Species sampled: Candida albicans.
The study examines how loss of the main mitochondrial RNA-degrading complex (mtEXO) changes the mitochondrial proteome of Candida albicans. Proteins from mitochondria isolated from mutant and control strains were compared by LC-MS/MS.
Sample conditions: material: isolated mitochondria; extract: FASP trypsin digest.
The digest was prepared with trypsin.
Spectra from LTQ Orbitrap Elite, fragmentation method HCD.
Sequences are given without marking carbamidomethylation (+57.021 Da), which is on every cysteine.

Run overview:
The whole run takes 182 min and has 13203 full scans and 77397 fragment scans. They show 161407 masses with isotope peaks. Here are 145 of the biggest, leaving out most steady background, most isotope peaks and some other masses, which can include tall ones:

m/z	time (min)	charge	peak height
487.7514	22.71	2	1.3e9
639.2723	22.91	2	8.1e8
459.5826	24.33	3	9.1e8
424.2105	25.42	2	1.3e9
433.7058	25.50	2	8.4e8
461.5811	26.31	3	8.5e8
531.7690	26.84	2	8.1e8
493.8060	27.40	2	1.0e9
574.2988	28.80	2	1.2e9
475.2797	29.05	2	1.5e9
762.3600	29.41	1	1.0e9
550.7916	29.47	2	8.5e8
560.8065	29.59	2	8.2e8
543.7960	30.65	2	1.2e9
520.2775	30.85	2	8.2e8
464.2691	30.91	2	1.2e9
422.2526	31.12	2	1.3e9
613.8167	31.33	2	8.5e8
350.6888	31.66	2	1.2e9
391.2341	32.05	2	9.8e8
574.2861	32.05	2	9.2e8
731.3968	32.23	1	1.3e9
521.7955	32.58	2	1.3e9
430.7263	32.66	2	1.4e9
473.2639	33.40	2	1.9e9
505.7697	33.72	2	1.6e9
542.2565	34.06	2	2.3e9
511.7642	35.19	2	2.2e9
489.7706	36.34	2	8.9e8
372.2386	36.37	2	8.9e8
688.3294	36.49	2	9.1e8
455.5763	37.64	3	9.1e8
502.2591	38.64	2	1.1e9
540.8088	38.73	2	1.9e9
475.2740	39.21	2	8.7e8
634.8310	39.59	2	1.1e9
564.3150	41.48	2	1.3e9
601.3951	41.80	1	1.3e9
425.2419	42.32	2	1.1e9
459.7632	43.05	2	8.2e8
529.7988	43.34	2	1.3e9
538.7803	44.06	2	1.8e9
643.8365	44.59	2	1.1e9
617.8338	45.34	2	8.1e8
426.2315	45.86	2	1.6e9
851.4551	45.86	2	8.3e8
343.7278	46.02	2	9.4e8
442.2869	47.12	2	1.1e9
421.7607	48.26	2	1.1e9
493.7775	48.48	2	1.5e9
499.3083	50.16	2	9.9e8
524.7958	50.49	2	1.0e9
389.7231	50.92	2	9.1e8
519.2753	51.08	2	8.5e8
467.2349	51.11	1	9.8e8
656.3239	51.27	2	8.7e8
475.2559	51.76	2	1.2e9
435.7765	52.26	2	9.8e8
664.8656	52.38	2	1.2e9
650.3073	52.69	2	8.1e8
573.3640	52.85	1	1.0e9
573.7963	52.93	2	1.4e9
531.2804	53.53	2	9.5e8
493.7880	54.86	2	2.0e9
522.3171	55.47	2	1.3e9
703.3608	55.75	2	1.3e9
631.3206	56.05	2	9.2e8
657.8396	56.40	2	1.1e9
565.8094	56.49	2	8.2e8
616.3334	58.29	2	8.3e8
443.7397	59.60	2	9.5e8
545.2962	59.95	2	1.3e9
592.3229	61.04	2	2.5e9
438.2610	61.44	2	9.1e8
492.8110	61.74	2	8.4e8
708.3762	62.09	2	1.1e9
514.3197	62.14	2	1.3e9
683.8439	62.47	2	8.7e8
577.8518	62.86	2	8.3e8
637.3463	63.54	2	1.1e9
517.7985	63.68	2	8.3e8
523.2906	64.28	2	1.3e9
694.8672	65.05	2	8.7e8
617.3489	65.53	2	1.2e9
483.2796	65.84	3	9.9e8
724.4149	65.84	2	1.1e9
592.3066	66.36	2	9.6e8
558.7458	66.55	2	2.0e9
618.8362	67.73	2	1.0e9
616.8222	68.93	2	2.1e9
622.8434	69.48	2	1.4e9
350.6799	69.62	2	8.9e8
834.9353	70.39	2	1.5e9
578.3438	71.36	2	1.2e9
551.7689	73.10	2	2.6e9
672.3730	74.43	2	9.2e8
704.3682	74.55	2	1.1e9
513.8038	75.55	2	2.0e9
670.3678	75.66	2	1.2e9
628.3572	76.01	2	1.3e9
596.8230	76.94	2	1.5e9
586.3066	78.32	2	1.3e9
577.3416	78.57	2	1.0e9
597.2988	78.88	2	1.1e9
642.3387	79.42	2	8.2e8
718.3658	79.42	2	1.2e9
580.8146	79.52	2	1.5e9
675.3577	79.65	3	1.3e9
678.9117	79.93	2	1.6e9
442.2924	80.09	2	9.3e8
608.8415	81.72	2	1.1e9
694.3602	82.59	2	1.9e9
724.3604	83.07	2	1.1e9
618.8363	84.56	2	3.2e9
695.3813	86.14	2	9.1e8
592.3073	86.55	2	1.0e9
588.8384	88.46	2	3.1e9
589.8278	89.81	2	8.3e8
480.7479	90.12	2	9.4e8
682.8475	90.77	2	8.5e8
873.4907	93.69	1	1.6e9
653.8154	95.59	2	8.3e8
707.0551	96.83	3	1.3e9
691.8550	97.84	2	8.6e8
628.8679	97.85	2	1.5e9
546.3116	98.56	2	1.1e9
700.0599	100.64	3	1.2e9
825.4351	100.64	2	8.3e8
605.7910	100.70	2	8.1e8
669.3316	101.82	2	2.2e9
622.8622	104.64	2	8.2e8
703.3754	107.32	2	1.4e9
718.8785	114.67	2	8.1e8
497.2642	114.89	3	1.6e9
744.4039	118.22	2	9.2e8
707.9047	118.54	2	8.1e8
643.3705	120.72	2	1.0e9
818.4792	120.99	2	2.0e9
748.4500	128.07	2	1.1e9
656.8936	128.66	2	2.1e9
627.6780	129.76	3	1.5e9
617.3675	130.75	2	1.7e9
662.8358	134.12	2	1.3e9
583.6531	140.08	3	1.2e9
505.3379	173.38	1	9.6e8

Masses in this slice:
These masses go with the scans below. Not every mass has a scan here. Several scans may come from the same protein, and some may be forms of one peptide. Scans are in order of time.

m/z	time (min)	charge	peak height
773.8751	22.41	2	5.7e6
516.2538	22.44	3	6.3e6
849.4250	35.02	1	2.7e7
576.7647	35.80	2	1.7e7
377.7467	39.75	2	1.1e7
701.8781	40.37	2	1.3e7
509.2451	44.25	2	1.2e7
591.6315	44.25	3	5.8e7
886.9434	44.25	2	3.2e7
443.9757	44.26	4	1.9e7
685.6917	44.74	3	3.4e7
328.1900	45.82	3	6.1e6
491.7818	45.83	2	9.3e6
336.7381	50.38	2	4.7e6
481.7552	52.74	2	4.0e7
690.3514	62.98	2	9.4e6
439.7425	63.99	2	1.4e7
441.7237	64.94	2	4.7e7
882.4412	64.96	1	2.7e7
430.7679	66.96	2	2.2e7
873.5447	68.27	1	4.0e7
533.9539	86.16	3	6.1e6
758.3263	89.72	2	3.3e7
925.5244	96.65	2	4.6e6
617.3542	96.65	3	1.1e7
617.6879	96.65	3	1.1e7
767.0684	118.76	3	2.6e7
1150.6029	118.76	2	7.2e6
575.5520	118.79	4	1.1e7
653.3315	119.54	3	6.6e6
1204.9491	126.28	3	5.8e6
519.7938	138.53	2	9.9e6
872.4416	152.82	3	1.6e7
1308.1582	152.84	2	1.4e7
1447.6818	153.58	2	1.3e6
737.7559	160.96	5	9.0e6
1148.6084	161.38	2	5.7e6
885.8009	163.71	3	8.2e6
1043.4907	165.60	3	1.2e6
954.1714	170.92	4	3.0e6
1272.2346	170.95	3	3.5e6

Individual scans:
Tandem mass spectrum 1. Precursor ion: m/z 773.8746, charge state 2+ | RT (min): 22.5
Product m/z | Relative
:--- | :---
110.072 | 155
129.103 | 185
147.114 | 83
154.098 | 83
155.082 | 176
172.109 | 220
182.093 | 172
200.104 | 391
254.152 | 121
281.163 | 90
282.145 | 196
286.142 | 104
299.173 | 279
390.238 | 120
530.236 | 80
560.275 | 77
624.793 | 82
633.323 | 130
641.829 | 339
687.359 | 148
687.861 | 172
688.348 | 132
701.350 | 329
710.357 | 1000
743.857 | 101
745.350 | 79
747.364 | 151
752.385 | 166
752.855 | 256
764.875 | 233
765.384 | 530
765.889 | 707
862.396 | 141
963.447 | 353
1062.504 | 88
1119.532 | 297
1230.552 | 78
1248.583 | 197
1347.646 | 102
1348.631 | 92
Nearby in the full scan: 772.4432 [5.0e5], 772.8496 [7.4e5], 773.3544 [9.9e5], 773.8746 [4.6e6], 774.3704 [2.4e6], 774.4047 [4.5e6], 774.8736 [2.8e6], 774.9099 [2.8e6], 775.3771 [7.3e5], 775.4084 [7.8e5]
Labelled peaks: 200.10 -> b(2); 963.45 -> y(8); 1119.53 -> y(10); 299.17 -> b(3); 764.88 -> precursor-H2O++; 172.11 -> a(2); 1248.58 -> y(11); 282.15 -> b(3)-NH3; 129.10 -> y(1)-H2O; 182.09 -> b(2)-H2O; 747.36 -> y(6); 862.40 -> y(7); 633.32 -> y(5); 390.24 -> y(3); 286.14 -> int. VEG; 1347.65 -> y(12); 281.16 -> b(3)-H2O; 1062.50 -> y(9); 147.11 -> y(1); 624.79 -> y(11)++; 1230.55 -> y(11)-H2O; 560.28 -> y(10)++
Interpretation: QAVEGVTDNQDKDK, 99%

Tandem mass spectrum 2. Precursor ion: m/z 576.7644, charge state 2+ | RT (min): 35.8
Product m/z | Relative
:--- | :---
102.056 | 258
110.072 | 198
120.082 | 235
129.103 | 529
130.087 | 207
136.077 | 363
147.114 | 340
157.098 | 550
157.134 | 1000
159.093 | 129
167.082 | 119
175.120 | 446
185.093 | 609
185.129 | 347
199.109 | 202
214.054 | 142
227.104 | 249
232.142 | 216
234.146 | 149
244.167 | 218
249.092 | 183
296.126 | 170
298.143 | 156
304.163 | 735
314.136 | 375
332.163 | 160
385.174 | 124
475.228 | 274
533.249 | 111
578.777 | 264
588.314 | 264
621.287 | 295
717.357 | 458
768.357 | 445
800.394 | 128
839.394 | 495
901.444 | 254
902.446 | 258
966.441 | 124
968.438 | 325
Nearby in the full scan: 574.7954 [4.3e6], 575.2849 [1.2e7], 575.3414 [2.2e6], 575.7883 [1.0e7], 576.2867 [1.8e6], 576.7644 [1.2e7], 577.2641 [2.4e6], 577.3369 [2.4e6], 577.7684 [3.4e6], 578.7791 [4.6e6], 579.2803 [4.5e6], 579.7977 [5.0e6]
Labelled peaks: 304.16 -> y(2); 185.09 -> b(2); 157.10 -> a(2); 839.39 -> y(7); 175.12 -> y(1); 768.36 -> y(6); 314.14 -> b(3); 968.44 -> y(8); 621.29 -> y(5); 102.06 -> immonium E; 227.10 -> int. PE; 120.08 -> immonium F; 199.11 -> int. PE-CO; 296.13 -> b(3)-H2O; 298.14 -> int. PEA; 385.17 -> b(4); 167.08 -> b(2)-H2O; 533.25 -> y(9)++
Interpretation: SPEAFTTDER, 99%

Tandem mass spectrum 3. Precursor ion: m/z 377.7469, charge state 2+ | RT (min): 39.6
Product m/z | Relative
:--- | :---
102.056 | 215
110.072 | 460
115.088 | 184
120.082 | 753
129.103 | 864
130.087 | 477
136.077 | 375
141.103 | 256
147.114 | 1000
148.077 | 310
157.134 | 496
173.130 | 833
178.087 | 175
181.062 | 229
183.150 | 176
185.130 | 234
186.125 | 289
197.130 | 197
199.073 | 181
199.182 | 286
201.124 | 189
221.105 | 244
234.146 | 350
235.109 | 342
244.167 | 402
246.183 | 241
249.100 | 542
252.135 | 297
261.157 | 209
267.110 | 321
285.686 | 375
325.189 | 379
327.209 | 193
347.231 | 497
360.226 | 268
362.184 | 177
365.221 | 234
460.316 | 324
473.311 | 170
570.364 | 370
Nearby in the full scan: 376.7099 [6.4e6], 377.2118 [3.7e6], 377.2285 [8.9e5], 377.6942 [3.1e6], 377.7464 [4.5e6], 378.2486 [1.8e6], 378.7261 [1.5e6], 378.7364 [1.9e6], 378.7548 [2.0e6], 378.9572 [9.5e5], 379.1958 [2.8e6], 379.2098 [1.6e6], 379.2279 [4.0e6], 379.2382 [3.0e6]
Labelled peaks: 147.11 -> y(1); 129.10 -> y(1)-H2O; 157.13 -> a(2); 130.09 -> y(1)-NH3; 325.19 -> int. PLN; 285.69 -> y(5)++; 570.36 -> y(5); 360.23 -> y(3); 246.18 -> y(2); 185.13 -> b(2); 473.31 -> y(4)
Interpretation: IAPLNVK, 90%

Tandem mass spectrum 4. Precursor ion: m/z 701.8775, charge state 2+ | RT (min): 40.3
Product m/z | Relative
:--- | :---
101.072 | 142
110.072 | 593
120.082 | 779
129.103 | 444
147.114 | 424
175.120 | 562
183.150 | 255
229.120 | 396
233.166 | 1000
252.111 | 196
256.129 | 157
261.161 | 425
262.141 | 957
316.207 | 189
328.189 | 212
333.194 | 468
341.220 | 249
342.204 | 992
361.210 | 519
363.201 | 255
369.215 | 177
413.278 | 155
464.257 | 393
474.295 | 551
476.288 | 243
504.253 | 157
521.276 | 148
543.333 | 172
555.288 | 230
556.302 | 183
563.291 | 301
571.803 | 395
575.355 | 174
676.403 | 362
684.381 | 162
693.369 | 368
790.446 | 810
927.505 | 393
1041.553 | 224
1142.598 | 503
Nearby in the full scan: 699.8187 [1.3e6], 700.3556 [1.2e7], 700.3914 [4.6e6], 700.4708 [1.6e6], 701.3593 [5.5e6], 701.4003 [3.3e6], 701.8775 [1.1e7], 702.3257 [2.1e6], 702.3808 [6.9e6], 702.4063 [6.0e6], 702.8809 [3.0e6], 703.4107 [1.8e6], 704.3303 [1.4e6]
Labelled peaks: 233.17 -> a(2); 790.45 -> y(7); 120.08 -> immonium F; 110.07 -> immonium H; 175.12 -> y(1); 1142.60 -> y(10); 261.16 -> b(2); 571.80 -> y(10)++; 464.26 -> y(8)++; 927.51 -> y(8); 693.37 -> precursor-NH3++; 676.40 -> y(6); 563.29 -> y(10)-NH3++; 363.20 -> y(3); 476.29 -> y(4); 1041.55 -> y(9); 252.11 -> int. NH; 575.36 -> y(5); 521.28 -> y(9)++
Interpretation: FITNHNTVITSR, 99%

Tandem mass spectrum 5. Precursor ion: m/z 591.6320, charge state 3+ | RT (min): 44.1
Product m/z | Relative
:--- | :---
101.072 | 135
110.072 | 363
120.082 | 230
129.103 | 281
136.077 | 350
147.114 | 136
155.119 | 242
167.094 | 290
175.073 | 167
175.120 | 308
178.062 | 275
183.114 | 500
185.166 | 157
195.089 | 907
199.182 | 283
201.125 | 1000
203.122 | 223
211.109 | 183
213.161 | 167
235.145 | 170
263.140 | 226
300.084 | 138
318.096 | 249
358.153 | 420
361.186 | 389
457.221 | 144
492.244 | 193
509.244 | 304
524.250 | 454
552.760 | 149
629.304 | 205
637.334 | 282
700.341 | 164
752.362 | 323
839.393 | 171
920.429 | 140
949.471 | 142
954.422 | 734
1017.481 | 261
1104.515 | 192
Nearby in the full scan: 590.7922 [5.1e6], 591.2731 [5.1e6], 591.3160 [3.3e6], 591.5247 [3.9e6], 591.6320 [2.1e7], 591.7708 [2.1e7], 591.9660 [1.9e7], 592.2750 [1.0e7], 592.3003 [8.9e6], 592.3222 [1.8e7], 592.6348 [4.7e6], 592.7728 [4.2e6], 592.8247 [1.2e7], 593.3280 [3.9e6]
Labelled peaks: 195.09 -> b(2); 358.15 -> b(3); 110.07 -> immonium H; 136.08 -> immonium Y; 175.12 -> y(1); 509.24 -> y(9)++; 167.09 -> a(2); 1017.48 -> y(9); 629.30 -> y(5); 492.24 -> y(4); 1104.52 -> y(10); 700.34 -> y(6); 552.76 -> y(10)++; 457.22 -> b(4); 920.43 -> y(8)
Interpretation: GHYVLVSPGYAHTSER, 99%

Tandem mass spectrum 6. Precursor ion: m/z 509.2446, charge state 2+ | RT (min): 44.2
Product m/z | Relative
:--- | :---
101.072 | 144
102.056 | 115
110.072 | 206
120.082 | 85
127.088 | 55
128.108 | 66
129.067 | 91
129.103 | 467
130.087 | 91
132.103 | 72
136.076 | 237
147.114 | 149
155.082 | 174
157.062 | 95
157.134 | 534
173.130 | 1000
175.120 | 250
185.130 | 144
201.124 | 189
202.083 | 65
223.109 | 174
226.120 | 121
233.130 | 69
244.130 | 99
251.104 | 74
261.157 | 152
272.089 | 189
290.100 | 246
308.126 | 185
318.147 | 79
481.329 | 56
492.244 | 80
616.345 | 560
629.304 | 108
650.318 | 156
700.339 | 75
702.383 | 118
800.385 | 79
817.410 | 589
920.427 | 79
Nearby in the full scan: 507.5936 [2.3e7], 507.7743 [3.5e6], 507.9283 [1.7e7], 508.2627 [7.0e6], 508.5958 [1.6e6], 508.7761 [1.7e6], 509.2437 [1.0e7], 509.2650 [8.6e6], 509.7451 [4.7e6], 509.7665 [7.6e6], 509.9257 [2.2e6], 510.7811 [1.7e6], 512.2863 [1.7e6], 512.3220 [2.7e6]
Relative to scan 5, the neutral mass is about 755.40 Da lighter. The two peak together, so the shorter may have broken off the longer in the ion source. Shared peaks include scan 5's y(1), y(4), y(5), y(6) and y(8).
Labelled peaks: 175.12 -> y(1); 136.08 -> immonium Y; 110.07 -> immonium H; 155.08 -> b(2); 102.06 -> immonium E; 629.30 -> y(5); 492.24 -> y(4); 318.15 -> b(3); 920.43 -> y(8); 700.34 -> y(6); 127.09 -> a(2)
Interpretation: PGYAHTSER, 95%

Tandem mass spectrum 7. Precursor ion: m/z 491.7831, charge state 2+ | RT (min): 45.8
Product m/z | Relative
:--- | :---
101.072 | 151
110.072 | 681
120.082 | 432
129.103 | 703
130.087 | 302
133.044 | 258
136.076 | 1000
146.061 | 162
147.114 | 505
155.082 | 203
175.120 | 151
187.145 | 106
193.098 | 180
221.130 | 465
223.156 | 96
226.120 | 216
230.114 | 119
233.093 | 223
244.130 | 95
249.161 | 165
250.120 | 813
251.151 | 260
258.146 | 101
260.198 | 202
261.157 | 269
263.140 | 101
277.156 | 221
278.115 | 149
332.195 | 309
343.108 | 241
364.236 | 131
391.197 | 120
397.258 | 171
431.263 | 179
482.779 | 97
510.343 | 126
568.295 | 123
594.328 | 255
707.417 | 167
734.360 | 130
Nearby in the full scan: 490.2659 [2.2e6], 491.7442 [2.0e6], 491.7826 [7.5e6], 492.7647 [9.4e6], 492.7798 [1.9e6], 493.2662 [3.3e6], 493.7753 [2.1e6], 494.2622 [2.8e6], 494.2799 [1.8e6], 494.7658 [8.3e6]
Labelled peaks: 129.10 -> y(1)-H2O; 110.07 -> immonium H; 147.11 -> y(1); 130.09 -> y(1)-NH3; 133.04 -> immonium C(cam); 343.11 -> b(3)-NH3; 260.20 -> y(2); 397.26 -> y(3); 101.07 -> a(1); 364.24 -> int. LLH; 510.34 -> y(4); 568.30 -> b(5)-H2O; 482.78 -> precursor-H2O++
Interpretation: QACLLHLK, 99%
Looks chimeric with: NYLYVANK, 2+, precursor 492.76. Ions: 261.16 -> y(2); 278.12 -> b(2); 332.20 -> y(3); 391.20 -> b(3); 431.26 -> y(4); 594.33 -> y(5)

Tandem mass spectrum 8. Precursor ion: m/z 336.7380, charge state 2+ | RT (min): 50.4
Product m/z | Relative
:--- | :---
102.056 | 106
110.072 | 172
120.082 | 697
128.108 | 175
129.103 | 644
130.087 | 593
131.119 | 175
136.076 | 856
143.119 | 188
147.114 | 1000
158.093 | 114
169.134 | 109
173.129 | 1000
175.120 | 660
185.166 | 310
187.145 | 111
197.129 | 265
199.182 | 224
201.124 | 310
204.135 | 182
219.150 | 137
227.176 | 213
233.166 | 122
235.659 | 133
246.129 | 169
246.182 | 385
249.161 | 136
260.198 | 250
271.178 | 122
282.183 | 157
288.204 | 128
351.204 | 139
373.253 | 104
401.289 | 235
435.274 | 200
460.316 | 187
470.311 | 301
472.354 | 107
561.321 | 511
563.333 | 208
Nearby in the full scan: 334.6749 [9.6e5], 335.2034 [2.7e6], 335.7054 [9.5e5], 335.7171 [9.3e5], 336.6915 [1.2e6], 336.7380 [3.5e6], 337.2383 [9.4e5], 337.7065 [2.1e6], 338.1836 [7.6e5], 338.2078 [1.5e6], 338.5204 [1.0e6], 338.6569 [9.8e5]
Labelled peaks: no assignments
Interpretation: no reliable match

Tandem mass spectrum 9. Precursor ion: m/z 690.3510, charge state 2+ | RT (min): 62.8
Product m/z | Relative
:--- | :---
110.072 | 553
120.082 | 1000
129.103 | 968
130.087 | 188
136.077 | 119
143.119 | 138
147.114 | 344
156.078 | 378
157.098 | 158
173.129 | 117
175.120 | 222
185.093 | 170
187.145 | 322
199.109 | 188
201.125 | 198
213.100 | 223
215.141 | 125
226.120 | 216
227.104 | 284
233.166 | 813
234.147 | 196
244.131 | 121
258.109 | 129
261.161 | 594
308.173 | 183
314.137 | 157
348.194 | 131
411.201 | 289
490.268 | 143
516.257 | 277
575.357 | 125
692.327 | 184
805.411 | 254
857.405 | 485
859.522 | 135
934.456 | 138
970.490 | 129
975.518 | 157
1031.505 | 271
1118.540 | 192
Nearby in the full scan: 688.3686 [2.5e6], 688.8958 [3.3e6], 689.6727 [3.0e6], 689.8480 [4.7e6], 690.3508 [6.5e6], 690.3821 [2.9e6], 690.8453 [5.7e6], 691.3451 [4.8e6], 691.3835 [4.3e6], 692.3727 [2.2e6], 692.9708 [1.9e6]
Labelled peaks: 120.08 -> immonium F; 129.10 -> y(1)-H2O; 233.17 -> a(2); 261.16 -> b(2); 147.11 -> y(1); 227.10 -> int. PE; 516.26 -> y(10)++; 1031.51 -> y(10); 805.41 -> y(8); 201.13 -> int. LS; 1118.54 -> b(11); 199.11 -> int. PE-CO; 130.09 -> y(1)-NH3; 692.33 -> y(7); 185.09 -> int. SP; 157.10 -> int. SP-CO; 314.14 -> int. SPE; 490.27 -> y(5); 934.46 -> y(9); 348.19 -> b(3); 244.13 -> y(2)-NH3; 173.13 -> int. LS-CO
Interpretation: FLSPELSDSAANK picked at isotope +1, 99%

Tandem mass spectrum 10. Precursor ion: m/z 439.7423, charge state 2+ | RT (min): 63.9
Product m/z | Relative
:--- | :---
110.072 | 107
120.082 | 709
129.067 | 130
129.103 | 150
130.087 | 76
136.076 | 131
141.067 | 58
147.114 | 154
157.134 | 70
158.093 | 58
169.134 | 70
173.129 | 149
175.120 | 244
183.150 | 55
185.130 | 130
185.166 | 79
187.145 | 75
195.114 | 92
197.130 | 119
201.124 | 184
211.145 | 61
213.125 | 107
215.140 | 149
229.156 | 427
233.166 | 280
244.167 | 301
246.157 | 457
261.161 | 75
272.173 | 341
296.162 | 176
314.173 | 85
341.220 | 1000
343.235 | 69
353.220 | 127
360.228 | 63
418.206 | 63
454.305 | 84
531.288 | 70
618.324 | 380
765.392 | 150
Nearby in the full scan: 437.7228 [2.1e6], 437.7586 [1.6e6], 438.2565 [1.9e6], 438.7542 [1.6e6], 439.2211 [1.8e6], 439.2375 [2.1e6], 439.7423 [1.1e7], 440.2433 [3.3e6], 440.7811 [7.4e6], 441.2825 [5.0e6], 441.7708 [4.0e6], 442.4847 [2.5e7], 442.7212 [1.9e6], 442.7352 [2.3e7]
Labelled peaks: 120.08 -> immonium F; 246.16 -> y(2); 618.32 -> y(6); 233.17 -> a(2); 175.12 -> y(1); 765.39 -> y(7); 261.16 -> b(2); 531.29 -> y(5); 418.21 -> y(4); 158.09 -> y(1)-NH3
Interpretation: IFSLGDAR, 99%

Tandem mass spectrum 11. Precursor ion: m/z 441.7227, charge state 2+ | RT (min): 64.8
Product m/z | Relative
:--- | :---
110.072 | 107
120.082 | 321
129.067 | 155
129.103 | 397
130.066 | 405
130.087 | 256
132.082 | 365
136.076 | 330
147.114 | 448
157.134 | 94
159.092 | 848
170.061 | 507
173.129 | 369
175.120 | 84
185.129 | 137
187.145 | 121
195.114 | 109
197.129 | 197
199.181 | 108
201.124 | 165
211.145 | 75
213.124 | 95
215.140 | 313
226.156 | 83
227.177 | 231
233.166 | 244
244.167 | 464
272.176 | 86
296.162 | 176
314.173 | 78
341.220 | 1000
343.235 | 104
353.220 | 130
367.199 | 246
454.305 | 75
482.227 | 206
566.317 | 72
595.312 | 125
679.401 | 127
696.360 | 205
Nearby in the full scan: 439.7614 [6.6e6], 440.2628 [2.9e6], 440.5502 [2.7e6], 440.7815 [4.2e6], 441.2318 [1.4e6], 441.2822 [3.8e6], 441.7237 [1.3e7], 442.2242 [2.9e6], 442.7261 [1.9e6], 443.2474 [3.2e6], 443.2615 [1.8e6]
Labelled peaks: 159.09 -> immonium W; 147.11 -> y(1); 129.10 -> y(1)-H2O; 136.08 -> immonium Y; 130.09 -> y(1)-NH3; 367.20 -> y(3); 482.23 -> y(4); 696.36 -> y(6); 595.31 -> y(5)
Interpretation: WTIDGYK, 99%

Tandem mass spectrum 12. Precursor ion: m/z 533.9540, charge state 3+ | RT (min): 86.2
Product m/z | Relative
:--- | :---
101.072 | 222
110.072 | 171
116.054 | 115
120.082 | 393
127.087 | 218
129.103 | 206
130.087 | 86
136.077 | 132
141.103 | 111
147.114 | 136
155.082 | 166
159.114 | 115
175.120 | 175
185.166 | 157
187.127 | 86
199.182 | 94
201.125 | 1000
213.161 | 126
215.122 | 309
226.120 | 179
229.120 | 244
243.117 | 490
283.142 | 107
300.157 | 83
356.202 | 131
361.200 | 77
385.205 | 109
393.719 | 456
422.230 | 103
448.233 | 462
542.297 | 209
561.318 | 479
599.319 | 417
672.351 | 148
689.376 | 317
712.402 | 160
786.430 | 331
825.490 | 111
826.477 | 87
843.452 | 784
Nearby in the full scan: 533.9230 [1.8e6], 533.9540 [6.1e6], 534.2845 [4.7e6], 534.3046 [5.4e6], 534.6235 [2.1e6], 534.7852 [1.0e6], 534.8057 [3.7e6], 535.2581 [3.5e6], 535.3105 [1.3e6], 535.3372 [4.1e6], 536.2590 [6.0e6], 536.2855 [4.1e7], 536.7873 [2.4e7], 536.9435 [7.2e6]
Labelled peaks: 129.10 -> y(1)-H2O; 110.07 -> immonium H; 147.11 -> y(1); 136.08 -> immonium Y; 130.09 -> y(1)-NH3; 300.16 -> b(3)
Interpretation: IEGIPSVNELYHTK, 60% / none of these, 40%

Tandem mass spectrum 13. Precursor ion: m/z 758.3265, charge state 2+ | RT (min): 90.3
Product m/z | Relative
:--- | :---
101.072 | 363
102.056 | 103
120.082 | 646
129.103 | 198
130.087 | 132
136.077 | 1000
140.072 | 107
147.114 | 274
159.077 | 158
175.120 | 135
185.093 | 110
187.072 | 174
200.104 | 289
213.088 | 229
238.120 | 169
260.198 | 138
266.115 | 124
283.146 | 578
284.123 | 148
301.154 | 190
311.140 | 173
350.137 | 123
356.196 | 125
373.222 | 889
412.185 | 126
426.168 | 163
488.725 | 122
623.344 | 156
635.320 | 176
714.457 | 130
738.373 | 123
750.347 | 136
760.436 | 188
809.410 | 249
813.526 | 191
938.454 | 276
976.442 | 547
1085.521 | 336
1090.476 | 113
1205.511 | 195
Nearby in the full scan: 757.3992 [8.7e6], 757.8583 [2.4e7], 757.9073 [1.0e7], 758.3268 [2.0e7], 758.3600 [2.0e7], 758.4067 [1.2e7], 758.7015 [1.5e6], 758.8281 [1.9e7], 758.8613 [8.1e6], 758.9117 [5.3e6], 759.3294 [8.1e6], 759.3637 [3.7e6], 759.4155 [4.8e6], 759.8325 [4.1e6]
Labelled peaks: 136.08 -> immonium Y; 373.22 -> y(3); 120.08 -> immonium F; 283.15 -> a(2); 976.44 -> y(8); 213.09 -> int. DP; 1205.51 -> y(10); 635.32 -> y(5); 311.14 -> b(2); 426.17 -> b(3); 750.35 -> y(6); 175.12 -> y(1); 356.20 -> y(3)-NH3; 488.73 -> y(8)++; 1090.48 -> y(9); 185.09 -> int. DP-CO; 102.06 -> immonium E
Interpretation: YFDNPEDFDPTR, 99%
Looks chimeric with: ETAQFEADSFELK, 2+, precursor 757.86. Ions: 147.11 -> y(1); 260.20 -> y(2); 623.34 -> y(5); 738.37 -> y(6); 809.41 -> y(7); 938.45 -> y(8); 1085.52 -> y(9)

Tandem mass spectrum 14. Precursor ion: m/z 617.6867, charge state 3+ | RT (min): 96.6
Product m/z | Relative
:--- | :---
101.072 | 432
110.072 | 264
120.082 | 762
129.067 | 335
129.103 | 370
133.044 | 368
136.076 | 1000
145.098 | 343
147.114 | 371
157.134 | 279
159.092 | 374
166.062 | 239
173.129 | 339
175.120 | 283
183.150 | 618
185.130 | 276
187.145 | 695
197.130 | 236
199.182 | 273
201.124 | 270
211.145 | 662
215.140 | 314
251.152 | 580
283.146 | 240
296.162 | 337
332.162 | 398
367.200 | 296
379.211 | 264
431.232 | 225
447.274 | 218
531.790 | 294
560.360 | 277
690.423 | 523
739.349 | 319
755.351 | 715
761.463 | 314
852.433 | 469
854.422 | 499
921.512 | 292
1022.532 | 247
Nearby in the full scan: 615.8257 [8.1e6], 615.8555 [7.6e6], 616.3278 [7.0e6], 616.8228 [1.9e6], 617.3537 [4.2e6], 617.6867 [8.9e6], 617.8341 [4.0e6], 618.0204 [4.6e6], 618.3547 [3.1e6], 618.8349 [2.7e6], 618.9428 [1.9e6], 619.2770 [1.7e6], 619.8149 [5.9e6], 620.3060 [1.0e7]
Labelled peaks: 136.08 -> immonium Y; 251.15 -> b(2); 690.42 -> y(6); 101.07 -> immonium Q; 332.16 -> int. APY; 147.11 -> y(1); 129.10 -> y(1)-H2O; 133.04 -> immonium C(cam); 761.46 -> y(7); 560.36 -> b(5); 110.07 -> immonium H; 431.23 -> int. PYAV; 447.27 -> b(4)
Interpretation: IHPVIQQCLAPYAVLK picked at isotope +1, 90%

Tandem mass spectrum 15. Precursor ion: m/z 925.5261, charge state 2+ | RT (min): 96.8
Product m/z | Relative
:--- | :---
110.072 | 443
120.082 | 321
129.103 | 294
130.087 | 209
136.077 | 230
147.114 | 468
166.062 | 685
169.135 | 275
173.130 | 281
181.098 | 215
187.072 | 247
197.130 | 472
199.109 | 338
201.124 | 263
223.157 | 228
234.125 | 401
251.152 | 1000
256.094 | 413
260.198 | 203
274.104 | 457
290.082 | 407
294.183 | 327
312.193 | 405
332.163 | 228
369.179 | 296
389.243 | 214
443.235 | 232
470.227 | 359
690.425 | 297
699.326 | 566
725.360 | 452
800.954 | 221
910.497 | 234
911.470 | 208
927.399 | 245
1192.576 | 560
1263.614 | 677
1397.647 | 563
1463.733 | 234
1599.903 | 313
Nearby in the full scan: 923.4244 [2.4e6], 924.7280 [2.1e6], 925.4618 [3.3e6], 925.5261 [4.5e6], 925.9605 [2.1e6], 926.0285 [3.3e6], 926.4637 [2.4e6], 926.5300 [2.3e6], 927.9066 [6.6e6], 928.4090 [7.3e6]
Labelled peaks: 251.15 -> b(2); 147.11 -> y(1); 110.07 -> immonium H; 1599.90 -> y(14); 690.43 -> y(6); 129.10 -> y(1)-H2O; 136.08 -> immonium Y; 332.16 -> int. APY; 223.16 -> a(2); 130.09 -> y(1)-NH3; 260.20 -> y(2)
Interpretation: IHPVIQQCLAPYAVLK, 90%

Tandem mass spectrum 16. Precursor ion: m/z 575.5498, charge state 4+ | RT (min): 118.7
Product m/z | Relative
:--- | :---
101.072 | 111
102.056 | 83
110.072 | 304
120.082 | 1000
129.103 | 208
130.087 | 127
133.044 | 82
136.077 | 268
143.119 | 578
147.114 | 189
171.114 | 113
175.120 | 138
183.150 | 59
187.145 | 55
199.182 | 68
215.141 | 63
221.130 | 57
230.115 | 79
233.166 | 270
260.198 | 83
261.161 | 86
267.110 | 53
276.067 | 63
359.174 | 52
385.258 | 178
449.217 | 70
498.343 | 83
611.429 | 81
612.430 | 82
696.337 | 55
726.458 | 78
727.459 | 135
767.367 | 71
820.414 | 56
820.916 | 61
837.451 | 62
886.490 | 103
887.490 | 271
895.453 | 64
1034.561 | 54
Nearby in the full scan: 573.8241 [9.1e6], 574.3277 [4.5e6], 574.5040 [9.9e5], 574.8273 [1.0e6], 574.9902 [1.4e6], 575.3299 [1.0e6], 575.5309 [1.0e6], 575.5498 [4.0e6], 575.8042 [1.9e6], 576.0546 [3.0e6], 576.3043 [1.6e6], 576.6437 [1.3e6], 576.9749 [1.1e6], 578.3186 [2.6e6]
Labelled peaks: 120.08 -> immonium F; 143.12 -> a(2); 110.07 -> immonium H; 233.17 -> int. LF-CO; 136.08 -> immonium Y; 129.10 -> y(1)-H2O; 147.11 -> y(1); 130.09 -> y(1)-NH3; 171.11 -> b(2); 101.07 -> immonium Q; 261.16 -> int. LF; 102.06 -> immonium E; 260.20 -> y(2); 230.12 -> int. TQ; 895.45 -> y(7); 820.92 -> y(13)++ M+1; 820.41 -> y(13)++; 267.11 -> int. HE
Interpretation: GLFTQIHEVIEHSQYQELK, 90%

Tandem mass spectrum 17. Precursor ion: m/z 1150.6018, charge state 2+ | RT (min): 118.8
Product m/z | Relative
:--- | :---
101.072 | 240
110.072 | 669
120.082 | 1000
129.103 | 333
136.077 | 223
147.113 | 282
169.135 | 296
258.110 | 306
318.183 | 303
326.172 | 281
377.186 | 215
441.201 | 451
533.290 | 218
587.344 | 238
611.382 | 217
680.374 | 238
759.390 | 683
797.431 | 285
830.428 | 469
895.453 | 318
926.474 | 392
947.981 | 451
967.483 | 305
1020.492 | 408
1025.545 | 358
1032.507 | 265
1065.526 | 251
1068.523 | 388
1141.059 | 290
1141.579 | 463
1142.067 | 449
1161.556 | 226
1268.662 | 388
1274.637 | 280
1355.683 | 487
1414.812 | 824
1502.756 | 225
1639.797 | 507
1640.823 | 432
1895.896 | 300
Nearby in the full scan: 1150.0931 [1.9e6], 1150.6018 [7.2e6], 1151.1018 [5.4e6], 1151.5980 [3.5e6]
Labelled peaks: 120.08 -> immonium F; 110.07 -> immonium H; 1639.80 -> y(13); 1355.68 -> y(11)-H2O; 1141.58 -> precursor-NH3++; 1020.49 -> b(17)++; 926.47 -> b(8); 1068.52 -> b(18)-NH3++; 1025.55 -> b(9); 129.10 -> y(1)-H2O; 895.45 -> y(7); 258.11 -> int. QE; 318.18 -> b(3); 797.43 -> b(7); 147.11 -> y(1); 1274.64 -> y(10); 1032.51 -> y(8); 101.07 -> immonium Q; 680.37 -> y(5); 1161.56 -> y(9); 1502.76 -> y(12); 136.08 -> immonium Y
Interpretation: GLFTQIHEVIEHSQYQELK picked at isotope +1, 99%

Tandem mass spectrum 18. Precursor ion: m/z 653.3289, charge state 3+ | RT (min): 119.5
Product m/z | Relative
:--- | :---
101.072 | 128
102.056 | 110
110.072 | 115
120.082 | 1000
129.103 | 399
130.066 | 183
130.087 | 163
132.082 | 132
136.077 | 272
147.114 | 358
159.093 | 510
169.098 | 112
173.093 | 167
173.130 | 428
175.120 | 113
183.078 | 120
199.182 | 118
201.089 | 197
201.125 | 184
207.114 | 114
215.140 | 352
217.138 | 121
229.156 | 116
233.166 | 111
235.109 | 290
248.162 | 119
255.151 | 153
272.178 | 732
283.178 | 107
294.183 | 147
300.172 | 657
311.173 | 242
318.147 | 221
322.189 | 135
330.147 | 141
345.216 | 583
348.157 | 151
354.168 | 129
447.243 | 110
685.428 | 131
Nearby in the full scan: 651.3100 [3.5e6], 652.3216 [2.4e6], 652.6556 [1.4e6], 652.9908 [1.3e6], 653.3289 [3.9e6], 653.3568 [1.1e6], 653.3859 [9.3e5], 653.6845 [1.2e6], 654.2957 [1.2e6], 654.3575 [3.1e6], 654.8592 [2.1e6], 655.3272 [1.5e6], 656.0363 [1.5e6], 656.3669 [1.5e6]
Labelled peaks: 159.09 -> immonium W; 129.10 -> y(1)-H2O; 147.11 -> y(1); 136.08 -> immonium Y; 130.09 -> y(1)-NH3; 101.07 -> immonium Q; 102.06 -> immonium E
Interpretation: SDKEYIDLSDWLNTQK picked at isotope +3, 45% / none of these, 55%

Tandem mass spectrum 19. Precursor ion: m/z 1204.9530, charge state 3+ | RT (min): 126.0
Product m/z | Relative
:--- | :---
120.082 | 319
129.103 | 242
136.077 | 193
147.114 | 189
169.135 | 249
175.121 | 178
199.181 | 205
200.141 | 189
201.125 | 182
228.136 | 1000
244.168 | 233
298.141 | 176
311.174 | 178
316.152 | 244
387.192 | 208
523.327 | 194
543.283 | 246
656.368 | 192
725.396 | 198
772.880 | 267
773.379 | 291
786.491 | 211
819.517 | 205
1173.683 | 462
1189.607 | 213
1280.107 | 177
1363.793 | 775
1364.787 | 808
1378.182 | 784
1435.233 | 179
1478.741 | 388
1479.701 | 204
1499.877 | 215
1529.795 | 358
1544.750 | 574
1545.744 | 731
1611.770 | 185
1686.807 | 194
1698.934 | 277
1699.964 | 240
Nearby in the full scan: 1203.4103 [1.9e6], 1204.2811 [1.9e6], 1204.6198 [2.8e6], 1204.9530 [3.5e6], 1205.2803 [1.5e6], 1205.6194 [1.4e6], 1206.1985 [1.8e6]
Labelled peaks: no assignments
Interpretation: no reliable match

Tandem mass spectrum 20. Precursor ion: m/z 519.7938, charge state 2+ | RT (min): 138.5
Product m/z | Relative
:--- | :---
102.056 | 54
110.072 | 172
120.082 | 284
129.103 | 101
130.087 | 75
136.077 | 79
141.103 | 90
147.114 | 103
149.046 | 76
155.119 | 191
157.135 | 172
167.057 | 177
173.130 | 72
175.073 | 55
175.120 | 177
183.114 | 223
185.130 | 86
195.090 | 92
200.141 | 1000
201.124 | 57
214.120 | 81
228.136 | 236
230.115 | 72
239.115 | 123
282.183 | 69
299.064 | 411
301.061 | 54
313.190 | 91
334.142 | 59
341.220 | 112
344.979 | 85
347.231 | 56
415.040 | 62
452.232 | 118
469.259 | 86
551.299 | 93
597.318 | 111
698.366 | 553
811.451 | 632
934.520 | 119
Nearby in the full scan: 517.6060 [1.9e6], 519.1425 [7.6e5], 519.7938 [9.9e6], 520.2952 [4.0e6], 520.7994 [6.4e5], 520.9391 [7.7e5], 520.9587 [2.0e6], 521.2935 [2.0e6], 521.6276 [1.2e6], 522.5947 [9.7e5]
Labelled peaks: 200.14 -> a(2); 811.45 -> y(6); 698.37 -> y(5); 120.08 -> immonium F; 228.14 -> b(2); 175.12 -> y(1); 452.23 -> y(3)-NH3; 341.22 -> b(3); 597.32 -> y(4); 469.26 -> y(3); 230.12 -> int. TQ
Interpretation: NLLTQFFR, 99%

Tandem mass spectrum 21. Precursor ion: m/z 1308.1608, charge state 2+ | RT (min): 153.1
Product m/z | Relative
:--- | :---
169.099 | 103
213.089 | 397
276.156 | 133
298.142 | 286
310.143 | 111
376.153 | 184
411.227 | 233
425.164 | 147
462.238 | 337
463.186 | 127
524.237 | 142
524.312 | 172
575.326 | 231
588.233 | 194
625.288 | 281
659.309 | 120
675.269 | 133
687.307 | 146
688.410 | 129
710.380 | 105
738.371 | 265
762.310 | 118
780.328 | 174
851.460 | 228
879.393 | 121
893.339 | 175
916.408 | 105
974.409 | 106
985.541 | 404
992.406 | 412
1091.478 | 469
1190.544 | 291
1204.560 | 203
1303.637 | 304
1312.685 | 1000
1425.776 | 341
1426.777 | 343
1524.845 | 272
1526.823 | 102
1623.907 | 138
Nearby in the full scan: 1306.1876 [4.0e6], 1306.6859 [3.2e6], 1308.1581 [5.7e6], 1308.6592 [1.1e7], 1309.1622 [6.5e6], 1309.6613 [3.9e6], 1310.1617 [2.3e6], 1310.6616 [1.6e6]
Labelled peaks: 1312.69 -> y(11); 1091.48 -> b(10); 992.41 -> b(9); 985.54 -> y(8); 213.09 -> int. PD; 1426.78 -> y(12) M+1; 1425.78 -> y(12); 462.24 -> y(3); 1303.64 -> b(12); 1190.54 -> b(11); 298.14 -> int. EPA; 625.29 -> int. PTEPAE; 1524.85 -> y(13); 411.23 -> int. PAEI; 575.33 -> y(4); 588.23 -> int. PDPDY; 376.15 -> int. PDY; 524.31 -> int. PAEII; 687.31 -> b(6); 524.24 -> b(5); 1623.91 -> y(14); 276.16 -> y(2); 675.27 -> int. PDPDYS; 688.41 -> y(5); 463.19 -> int. PDYS; 659.31 -> a(6); 310.14 -> int. PDP; 974.41 -> b(9)-H2O; 169.10 -> int. PA
Interpretation: VPDPDYSSMVVLPTEPAEIIWEK, 99%

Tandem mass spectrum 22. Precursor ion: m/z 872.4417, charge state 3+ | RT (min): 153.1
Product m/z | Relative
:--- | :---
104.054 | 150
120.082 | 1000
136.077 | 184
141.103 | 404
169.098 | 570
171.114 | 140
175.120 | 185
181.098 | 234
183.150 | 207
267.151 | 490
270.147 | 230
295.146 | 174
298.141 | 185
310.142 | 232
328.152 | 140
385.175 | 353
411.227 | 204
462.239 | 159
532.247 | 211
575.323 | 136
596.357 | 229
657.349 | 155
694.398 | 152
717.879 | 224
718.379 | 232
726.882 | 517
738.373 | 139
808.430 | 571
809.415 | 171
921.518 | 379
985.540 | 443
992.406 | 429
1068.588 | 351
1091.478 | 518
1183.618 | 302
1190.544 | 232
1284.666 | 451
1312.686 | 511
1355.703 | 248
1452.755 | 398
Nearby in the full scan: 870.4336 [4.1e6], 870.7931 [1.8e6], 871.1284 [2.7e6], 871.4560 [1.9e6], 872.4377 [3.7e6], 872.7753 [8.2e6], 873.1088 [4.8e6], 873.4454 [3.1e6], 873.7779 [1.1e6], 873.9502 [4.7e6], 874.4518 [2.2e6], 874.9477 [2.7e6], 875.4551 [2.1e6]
The same neutral mass as scan 21, at another charge and at about the same time. The peaks in common include that scan's b(9), b(10), b(11), y(3), y(4), y(8) and y(11).
Labelled peaks: 1091.48 -> b(10); 1312.69 -> y(11); 985.54 -> y(8); 992.41 -> b(9); 1190.54 -> b(11); 310.14 -> int. PDP; 411.23 -> int. PAEI; 298.14 -> int. EPA; 136.08 -> immonium Y; 462.24 -> y(3); 104.05 -> immonium M; 328.15 -> int. PTE; 575.32 -> y(4)
Interpretation: VPDPDYSSMVVLPTEPAEIIWEK, 90%

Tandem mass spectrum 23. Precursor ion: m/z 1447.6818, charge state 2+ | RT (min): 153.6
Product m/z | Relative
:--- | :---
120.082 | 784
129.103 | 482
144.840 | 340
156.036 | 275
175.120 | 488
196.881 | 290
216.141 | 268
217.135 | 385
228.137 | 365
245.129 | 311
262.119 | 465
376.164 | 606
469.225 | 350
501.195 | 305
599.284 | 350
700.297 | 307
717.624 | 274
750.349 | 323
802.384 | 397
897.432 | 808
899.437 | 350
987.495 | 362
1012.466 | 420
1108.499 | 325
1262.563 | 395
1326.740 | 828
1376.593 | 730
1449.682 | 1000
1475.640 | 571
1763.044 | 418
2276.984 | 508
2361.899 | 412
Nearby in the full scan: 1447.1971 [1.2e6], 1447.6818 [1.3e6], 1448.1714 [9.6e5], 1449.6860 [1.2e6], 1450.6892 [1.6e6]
Labelled peaks: 897.43 -> y(7); 120.08 -> immonium F; 1376.59 -> y(11); 376.16 -> b(3); 1475.64 -> y(12); 175.12 -> y(1); 262.12 -> b(2); 1012.47 -> y(8); 1262.56 -> y(10); 750.35 -> y(6)
Interpretation: FNNLEPGEYELLVNSYDFGFEQNR, 90%

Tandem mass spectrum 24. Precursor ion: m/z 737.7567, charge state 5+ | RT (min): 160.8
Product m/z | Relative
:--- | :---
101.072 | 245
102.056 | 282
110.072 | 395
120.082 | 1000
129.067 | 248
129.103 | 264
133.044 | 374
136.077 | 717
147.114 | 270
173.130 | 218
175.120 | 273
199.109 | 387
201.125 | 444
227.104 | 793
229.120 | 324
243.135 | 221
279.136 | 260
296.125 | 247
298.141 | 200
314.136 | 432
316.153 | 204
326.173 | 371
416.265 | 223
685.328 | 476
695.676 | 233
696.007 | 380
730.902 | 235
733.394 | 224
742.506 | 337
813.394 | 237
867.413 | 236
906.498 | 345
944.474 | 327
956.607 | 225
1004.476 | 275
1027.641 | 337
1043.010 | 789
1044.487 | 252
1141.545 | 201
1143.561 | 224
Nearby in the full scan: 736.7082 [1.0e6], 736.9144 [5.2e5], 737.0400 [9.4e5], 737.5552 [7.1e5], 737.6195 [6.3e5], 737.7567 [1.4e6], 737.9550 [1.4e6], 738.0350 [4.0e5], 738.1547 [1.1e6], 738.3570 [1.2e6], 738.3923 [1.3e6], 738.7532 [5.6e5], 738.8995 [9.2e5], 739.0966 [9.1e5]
Labelled peaks: no assignments
Interpretation: no reliable match

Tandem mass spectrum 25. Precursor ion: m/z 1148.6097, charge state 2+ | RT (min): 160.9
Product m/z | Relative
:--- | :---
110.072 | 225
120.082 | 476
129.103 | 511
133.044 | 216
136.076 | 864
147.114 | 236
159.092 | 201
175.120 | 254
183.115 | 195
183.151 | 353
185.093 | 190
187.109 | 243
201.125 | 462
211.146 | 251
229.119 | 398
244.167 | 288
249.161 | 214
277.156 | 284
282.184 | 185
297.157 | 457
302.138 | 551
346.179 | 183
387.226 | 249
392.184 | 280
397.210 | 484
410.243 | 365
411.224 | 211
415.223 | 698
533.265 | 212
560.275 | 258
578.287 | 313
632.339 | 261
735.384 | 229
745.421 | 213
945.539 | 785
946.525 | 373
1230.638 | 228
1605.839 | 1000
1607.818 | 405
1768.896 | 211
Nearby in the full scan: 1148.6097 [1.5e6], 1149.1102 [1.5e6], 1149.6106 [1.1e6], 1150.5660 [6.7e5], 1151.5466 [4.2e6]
Labelled peaks: 1605.84 -> y(15); 136.08 -> immonium Y; 945.54 -> y(9); 415.22 -> b(4); 302.14 -> int. SVD; 129.10 -> y(1)-H2O; 397.21 -> b(4)-H2O; 120.08 -> immonium F; 201.13 -> b(2); 229.12 -> int. DL; 183.15 -> int. PL-CO; 277.16 -> int. LY; 392.18 -> int. DLY; 632.34 -> y(12)-NH3++; 560.28 -> int. PLDSF; 211.15 -> int. PL; 387.23 -> a(4); 187.11 -> int. SV; 147.11 -> y(1); 735.38 -> y(7); 249.16 -> int. LY-CO; 1768.90 -> y(16); 183.12 -> b(2)-H2O; 282.18 -> b(3)-H2O; 346.18 -> int. FTP
Interpretation: ISVDLYPLDSFTPISTVVDSK, 90%

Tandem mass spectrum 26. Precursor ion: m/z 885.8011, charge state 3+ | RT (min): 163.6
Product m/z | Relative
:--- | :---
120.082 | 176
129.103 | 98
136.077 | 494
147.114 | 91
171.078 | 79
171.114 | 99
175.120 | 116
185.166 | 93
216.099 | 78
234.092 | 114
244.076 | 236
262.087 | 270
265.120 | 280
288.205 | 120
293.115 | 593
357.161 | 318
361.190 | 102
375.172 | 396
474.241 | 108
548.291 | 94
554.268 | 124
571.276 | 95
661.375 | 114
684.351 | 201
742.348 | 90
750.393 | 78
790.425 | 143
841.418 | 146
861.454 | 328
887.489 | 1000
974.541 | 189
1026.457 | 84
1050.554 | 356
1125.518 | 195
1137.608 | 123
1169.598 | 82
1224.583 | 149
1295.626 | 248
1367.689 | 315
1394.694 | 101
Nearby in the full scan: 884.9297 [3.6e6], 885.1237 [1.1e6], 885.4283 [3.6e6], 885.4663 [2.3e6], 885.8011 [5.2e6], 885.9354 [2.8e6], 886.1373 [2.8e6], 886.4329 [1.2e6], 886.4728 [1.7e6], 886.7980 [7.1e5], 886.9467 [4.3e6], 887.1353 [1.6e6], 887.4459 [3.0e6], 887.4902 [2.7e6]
Labelled peaks: 136.08 -> immonium Y; 1050.55 -> b(9); 861.45 -> y(7); 974.54 -> y(8); 790.43 -> y(6); 1137.61 -> y(9); 288.21 -> y(2); 175.12 -> y(1); 661.38 -> y(5); 548.29 -> y(4); 185.17 -> a(2); 750.39 -> b(14)-H2O++
Interpretation: VLETLHELDPPTTAYLAELMELR picked at isotope +1, 90%

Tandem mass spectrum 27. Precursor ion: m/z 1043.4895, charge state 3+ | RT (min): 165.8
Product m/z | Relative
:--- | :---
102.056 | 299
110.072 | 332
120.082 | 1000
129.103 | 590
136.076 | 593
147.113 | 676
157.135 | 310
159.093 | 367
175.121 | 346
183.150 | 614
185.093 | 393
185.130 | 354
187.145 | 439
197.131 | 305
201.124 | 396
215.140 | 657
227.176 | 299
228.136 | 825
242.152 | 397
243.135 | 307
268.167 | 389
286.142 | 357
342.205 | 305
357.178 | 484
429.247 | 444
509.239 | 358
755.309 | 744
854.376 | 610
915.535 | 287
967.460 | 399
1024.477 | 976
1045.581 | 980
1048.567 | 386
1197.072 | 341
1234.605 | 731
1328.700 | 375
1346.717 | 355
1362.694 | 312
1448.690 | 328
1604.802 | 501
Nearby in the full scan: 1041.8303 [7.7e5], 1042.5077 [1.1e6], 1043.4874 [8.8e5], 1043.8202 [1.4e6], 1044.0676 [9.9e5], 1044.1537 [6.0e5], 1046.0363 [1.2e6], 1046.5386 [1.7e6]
Labelled peaks: 120.08 -> immonium F; 1024.48 -> y(10); 755.31 -> y(7); 1234.61 -> y(12); 147.11 -> y(1); 215.14 -> b(2); 854.38 -> y(8); 129.10 -> y(1)-H2O; 187.15 -> a(2); 967.46 -> y(9); 268.17 -> int. PIG; 509.24 -> y(5); 1448.69 -> b(12); 197.13 -> b(2)-H2O; 102.06 -> immonium E
Interpretation: LTEDDITRFDLEEDDSPIGLVMDSMGSK, 90%

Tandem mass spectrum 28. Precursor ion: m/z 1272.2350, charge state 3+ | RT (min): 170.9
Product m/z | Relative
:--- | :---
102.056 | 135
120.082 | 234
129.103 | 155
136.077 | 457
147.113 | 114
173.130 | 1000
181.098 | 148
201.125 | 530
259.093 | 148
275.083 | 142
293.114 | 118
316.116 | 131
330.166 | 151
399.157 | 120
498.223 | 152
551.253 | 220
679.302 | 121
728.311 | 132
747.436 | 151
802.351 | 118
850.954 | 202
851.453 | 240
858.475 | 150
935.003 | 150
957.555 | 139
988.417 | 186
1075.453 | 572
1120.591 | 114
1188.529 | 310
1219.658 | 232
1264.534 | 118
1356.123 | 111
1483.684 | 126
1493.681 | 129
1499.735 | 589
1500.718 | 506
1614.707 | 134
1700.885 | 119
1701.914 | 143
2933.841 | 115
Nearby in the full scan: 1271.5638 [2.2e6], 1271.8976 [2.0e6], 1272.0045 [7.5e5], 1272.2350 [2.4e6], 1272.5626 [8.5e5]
Labelled peaks: 173.13 -> a(2); 1499.74 -> y(14); 1075.45 -> y(10); 201.13 -> b(2); 136.08 -> immonium Y; 1188.53 -> y(11); 120.08 -> immonium F; 551.25 -> y(5); 988.42 -> y(9); 129.10 -> y(1)-H2O; 498.22 -> b(5)-H2O; 330.17 -> b(3); 259.09 -> int. EE; 275.08 -> int. NC; 102.06 -> immonium E; 316.12 -> int. EEG; 679.30 -> b(6); 802.35 -> y(7); 293.11 -> int. YE; 147.11 -> y(1)
Interpretation: SLEEGYMYEALNNFVNCYDPTLLSGENHSEGMK picked at isotope +3, 50% / SLEEGYMYEALNNFVN[Deamidated]CYDPTLLSGENHSEGMK picked at isotope +2, 10% / SLEEGYMYEALNN[Deamidated]FVNCYDPTLLSGENHSEGMK picked at isotope +2, 10% / SLEEGYMYEALN[Deamidated]NFVNCYDPTLLSGENHSEGMK picked at isotope +2, 10%

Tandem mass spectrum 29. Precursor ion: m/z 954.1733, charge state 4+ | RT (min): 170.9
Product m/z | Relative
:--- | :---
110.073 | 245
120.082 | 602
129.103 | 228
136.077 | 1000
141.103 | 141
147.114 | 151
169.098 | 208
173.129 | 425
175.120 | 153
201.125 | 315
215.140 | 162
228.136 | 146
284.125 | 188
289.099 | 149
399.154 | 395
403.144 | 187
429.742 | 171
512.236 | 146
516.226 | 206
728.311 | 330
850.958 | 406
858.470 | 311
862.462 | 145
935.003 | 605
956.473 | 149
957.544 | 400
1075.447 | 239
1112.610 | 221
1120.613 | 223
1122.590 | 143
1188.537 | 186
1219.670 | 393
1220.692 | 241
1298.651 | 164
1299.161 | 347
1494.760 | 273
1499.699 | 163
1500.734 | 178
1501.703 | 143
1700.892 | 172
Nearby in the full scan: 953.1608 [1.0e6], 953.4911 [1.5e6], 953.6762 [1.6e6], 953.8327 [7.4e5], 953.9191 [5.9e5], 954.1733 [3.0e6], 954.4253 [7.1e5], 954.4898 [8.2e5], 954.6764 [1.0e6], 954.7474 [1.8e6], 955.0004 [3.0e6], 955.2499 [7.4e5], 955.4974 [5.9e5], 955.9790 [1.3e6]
Labelled peaks: 136.08 -> immonium Y; 120.08 -> immonium F; 173.13 -> a(2); 201.13 -> b(2); 110.07 -> immonium H; 1075.45 -> y(10); 129.10 -> y(1)-H2O; 516.23 -> b(5); 1188.54 -> y(11); 1499.70 -> y(14); 147.11 -> y(1)
Interpretation: SLEEGYMYEALNNFVNCYDPTLLSGENHSEGMK picked at isotope +2, 25% / SLEEGYMYEALN[Deamidated]NFVNCYDPTLLSGENHSEGMK picked at isotope +1, 10% / SLEEGYMYEALNN[Deamidated]FVNCYDPTLLSGENHSEGMK picked at isotope +1, 10% / SLEEGYMYEALNNFVN[Deamidated]CYDPTLLSGENHSEGMK picked at isotope +1, 10% / none of these, 45%

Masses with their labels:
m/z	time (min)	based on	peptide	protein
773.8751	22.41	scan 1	QAVEGVTDNQDKDK	SGT1
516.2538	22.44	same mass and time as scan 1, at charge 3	QAVEGVTDNQDKDK	SGT1
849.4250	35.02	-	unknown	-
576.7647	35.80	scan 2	SPEAFTTDER	Importin N-terminal domain-containing protein (A0A1D8PQJ7)
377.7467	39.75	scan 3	IAPLNVK	SGT1
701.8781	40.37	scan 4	FITNHNTVITSR	Importin N-terminal domain-containing protein (A0A1D8PQJ7)
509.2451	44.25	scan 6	PGYAHTSER	ERG11
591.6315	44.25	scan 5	GHYVLVSPGYAHTSER	ERG11
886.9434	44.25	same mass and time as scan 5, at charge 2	GHYVLVSPGYAHTSER	ERG11
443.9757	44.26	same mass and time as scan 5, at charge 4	GHYVLVSPGYAHTSER	ERG11
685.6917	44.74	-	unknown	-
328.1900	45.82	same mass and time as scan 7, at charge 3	QACLLHLK	Importin N-terminal domain-containing protein (A0A1D8PQJ7)
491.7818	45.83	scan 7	QACLLHLK	Importin N-terminal domain-containing protein (A0A1D8PQJ7)
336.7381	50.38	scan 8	unknown	-
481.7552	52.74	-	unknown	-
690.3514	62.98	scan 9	FLSPELSDSAANK picked at isotope +1	Importin N-terminal domain-containing protein (A0A1D8PQJ7)
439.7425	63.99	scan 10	IFSLGDAR	Importin N-terminal domain-containing protein (A0A1D8PQJ7)
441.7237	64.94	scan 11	WTIDGYK	ERG11
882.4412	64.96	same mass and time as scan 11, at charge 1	WTIDGYK	ERG11
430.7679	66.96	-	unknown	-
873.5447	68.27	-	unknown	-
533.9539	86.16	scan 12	IEGIPSVNELYHTK (uncertain)	ER membrane protein complex subunit 7 beta-sandwich domain-containing protein (Q5AAP7), if the peptide is right
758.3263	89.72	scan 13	YFDNPEDFDPTR	ERG11
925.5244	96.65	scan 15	IHPVIQQCLAPYAVLK	NUP85
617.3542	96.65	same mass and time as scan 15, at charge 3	IHPVIQQCLAPYAVLK	NUP85
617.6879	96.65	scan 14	IHPVIQQCLAPYAVLK picked at isotope +1	NUP85
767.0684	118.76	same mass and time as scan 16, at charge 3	GLFTQIHEVIEHSQYQELK	NUP85
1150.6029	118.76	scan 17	GLFTQIHEVIEHSQYQELK picked at isotope +1	NUP85
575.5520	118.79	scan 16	GLFTQIHEVIEHSQYQELK	NUP85
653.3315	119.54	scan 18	SDKEYIDLSDWLNTQK picked at isotope +3 (only a guess)	NUP85, if the peptide is right
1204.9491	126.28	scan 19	unknown	-
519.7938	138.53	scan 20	NLLTQFFR	Importin N-terminal domain-containing protein (A0A1D8PQJ7)
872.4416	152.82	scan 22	VPDPDYSSMVVLPTEPAEIIWEK	ERG11
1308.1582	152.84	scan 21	VPDPDYSSMVVLPTEPAEIIWEK	ERG11
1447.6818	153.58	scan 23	FNNLEPGEYELLVNSYDFGFEQNR	ER membrane protein complex subunit 7 beta-sandwich domain-containing protein (Q5AAP7)
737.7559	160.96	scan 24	unknown	-
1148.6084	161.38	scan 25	ISVDLYPLDSFTPISTVVDSK	ER membrane protein complex subunit 7 beta-sandwich domain-containing protein (Q5AAP7)
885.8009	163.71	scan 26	VLETLHELDPPTTAYLAELMELR picked at isotope +1	NUP85
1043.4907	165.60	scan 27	LTEDDITRFDLEEDDSPIGLVMDSMGSK	NUP85
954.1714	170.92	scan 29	SLEEGYMYEALNNFVNCYDPTLLSGENHSEGMK picked at isotope +2 (only a guess)	NUP85, if the peptide is right
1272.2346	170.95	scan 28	SLEEGYMYEALNNFVNCYDPTLLSGENHSEGMK picked at isotope +3 (uncertain)	NUP85

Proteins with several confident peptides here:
- Scans 1 and 3: 2 peptides of Co-chaperone (SGT1, A0A1D8PIG5). These scans cover residues 212-218 and 308-321 of its 413 residues.
- Scans 2, 4, 7, 9, 10 and 20: 6 peptides of Importin N-terminal domain-containing protein (CAALFM_C700340CA, A0A1D8PQJ7). These scans cover residues 56-63, 208-217, 439-450, 706-718, 822-829 and 933-940 of its 971 residues.
- Scans 5, 6, 11, 13, 21 and 22: 5 peptides of Lanosterol 14-alpha demethylase (ERG11, P10613). These scans cover residues 399-426 and 493-522 of its 528 residues.
- Scans 14, 15, 16, 17, 26, 27 and 28: 5 peptides of Nuclear pore complex protein Nup85 (NUP85, Q5ANL4). These scans cover residues 116-143, 254-272, 418-440, 554-586 and 626-641 of its 773 residues. Scans 18 and 29 may belong here too.
- Scans 23 and 25: 2 peptides of ER membrane protein complex subunit 7 beta-sandwich domain-containing protein (CAALFM_C106500WA, Q5AAP7). These scans cover residues 52-72 and 77-100 of its 238 residues. Scan 12 may belong here too.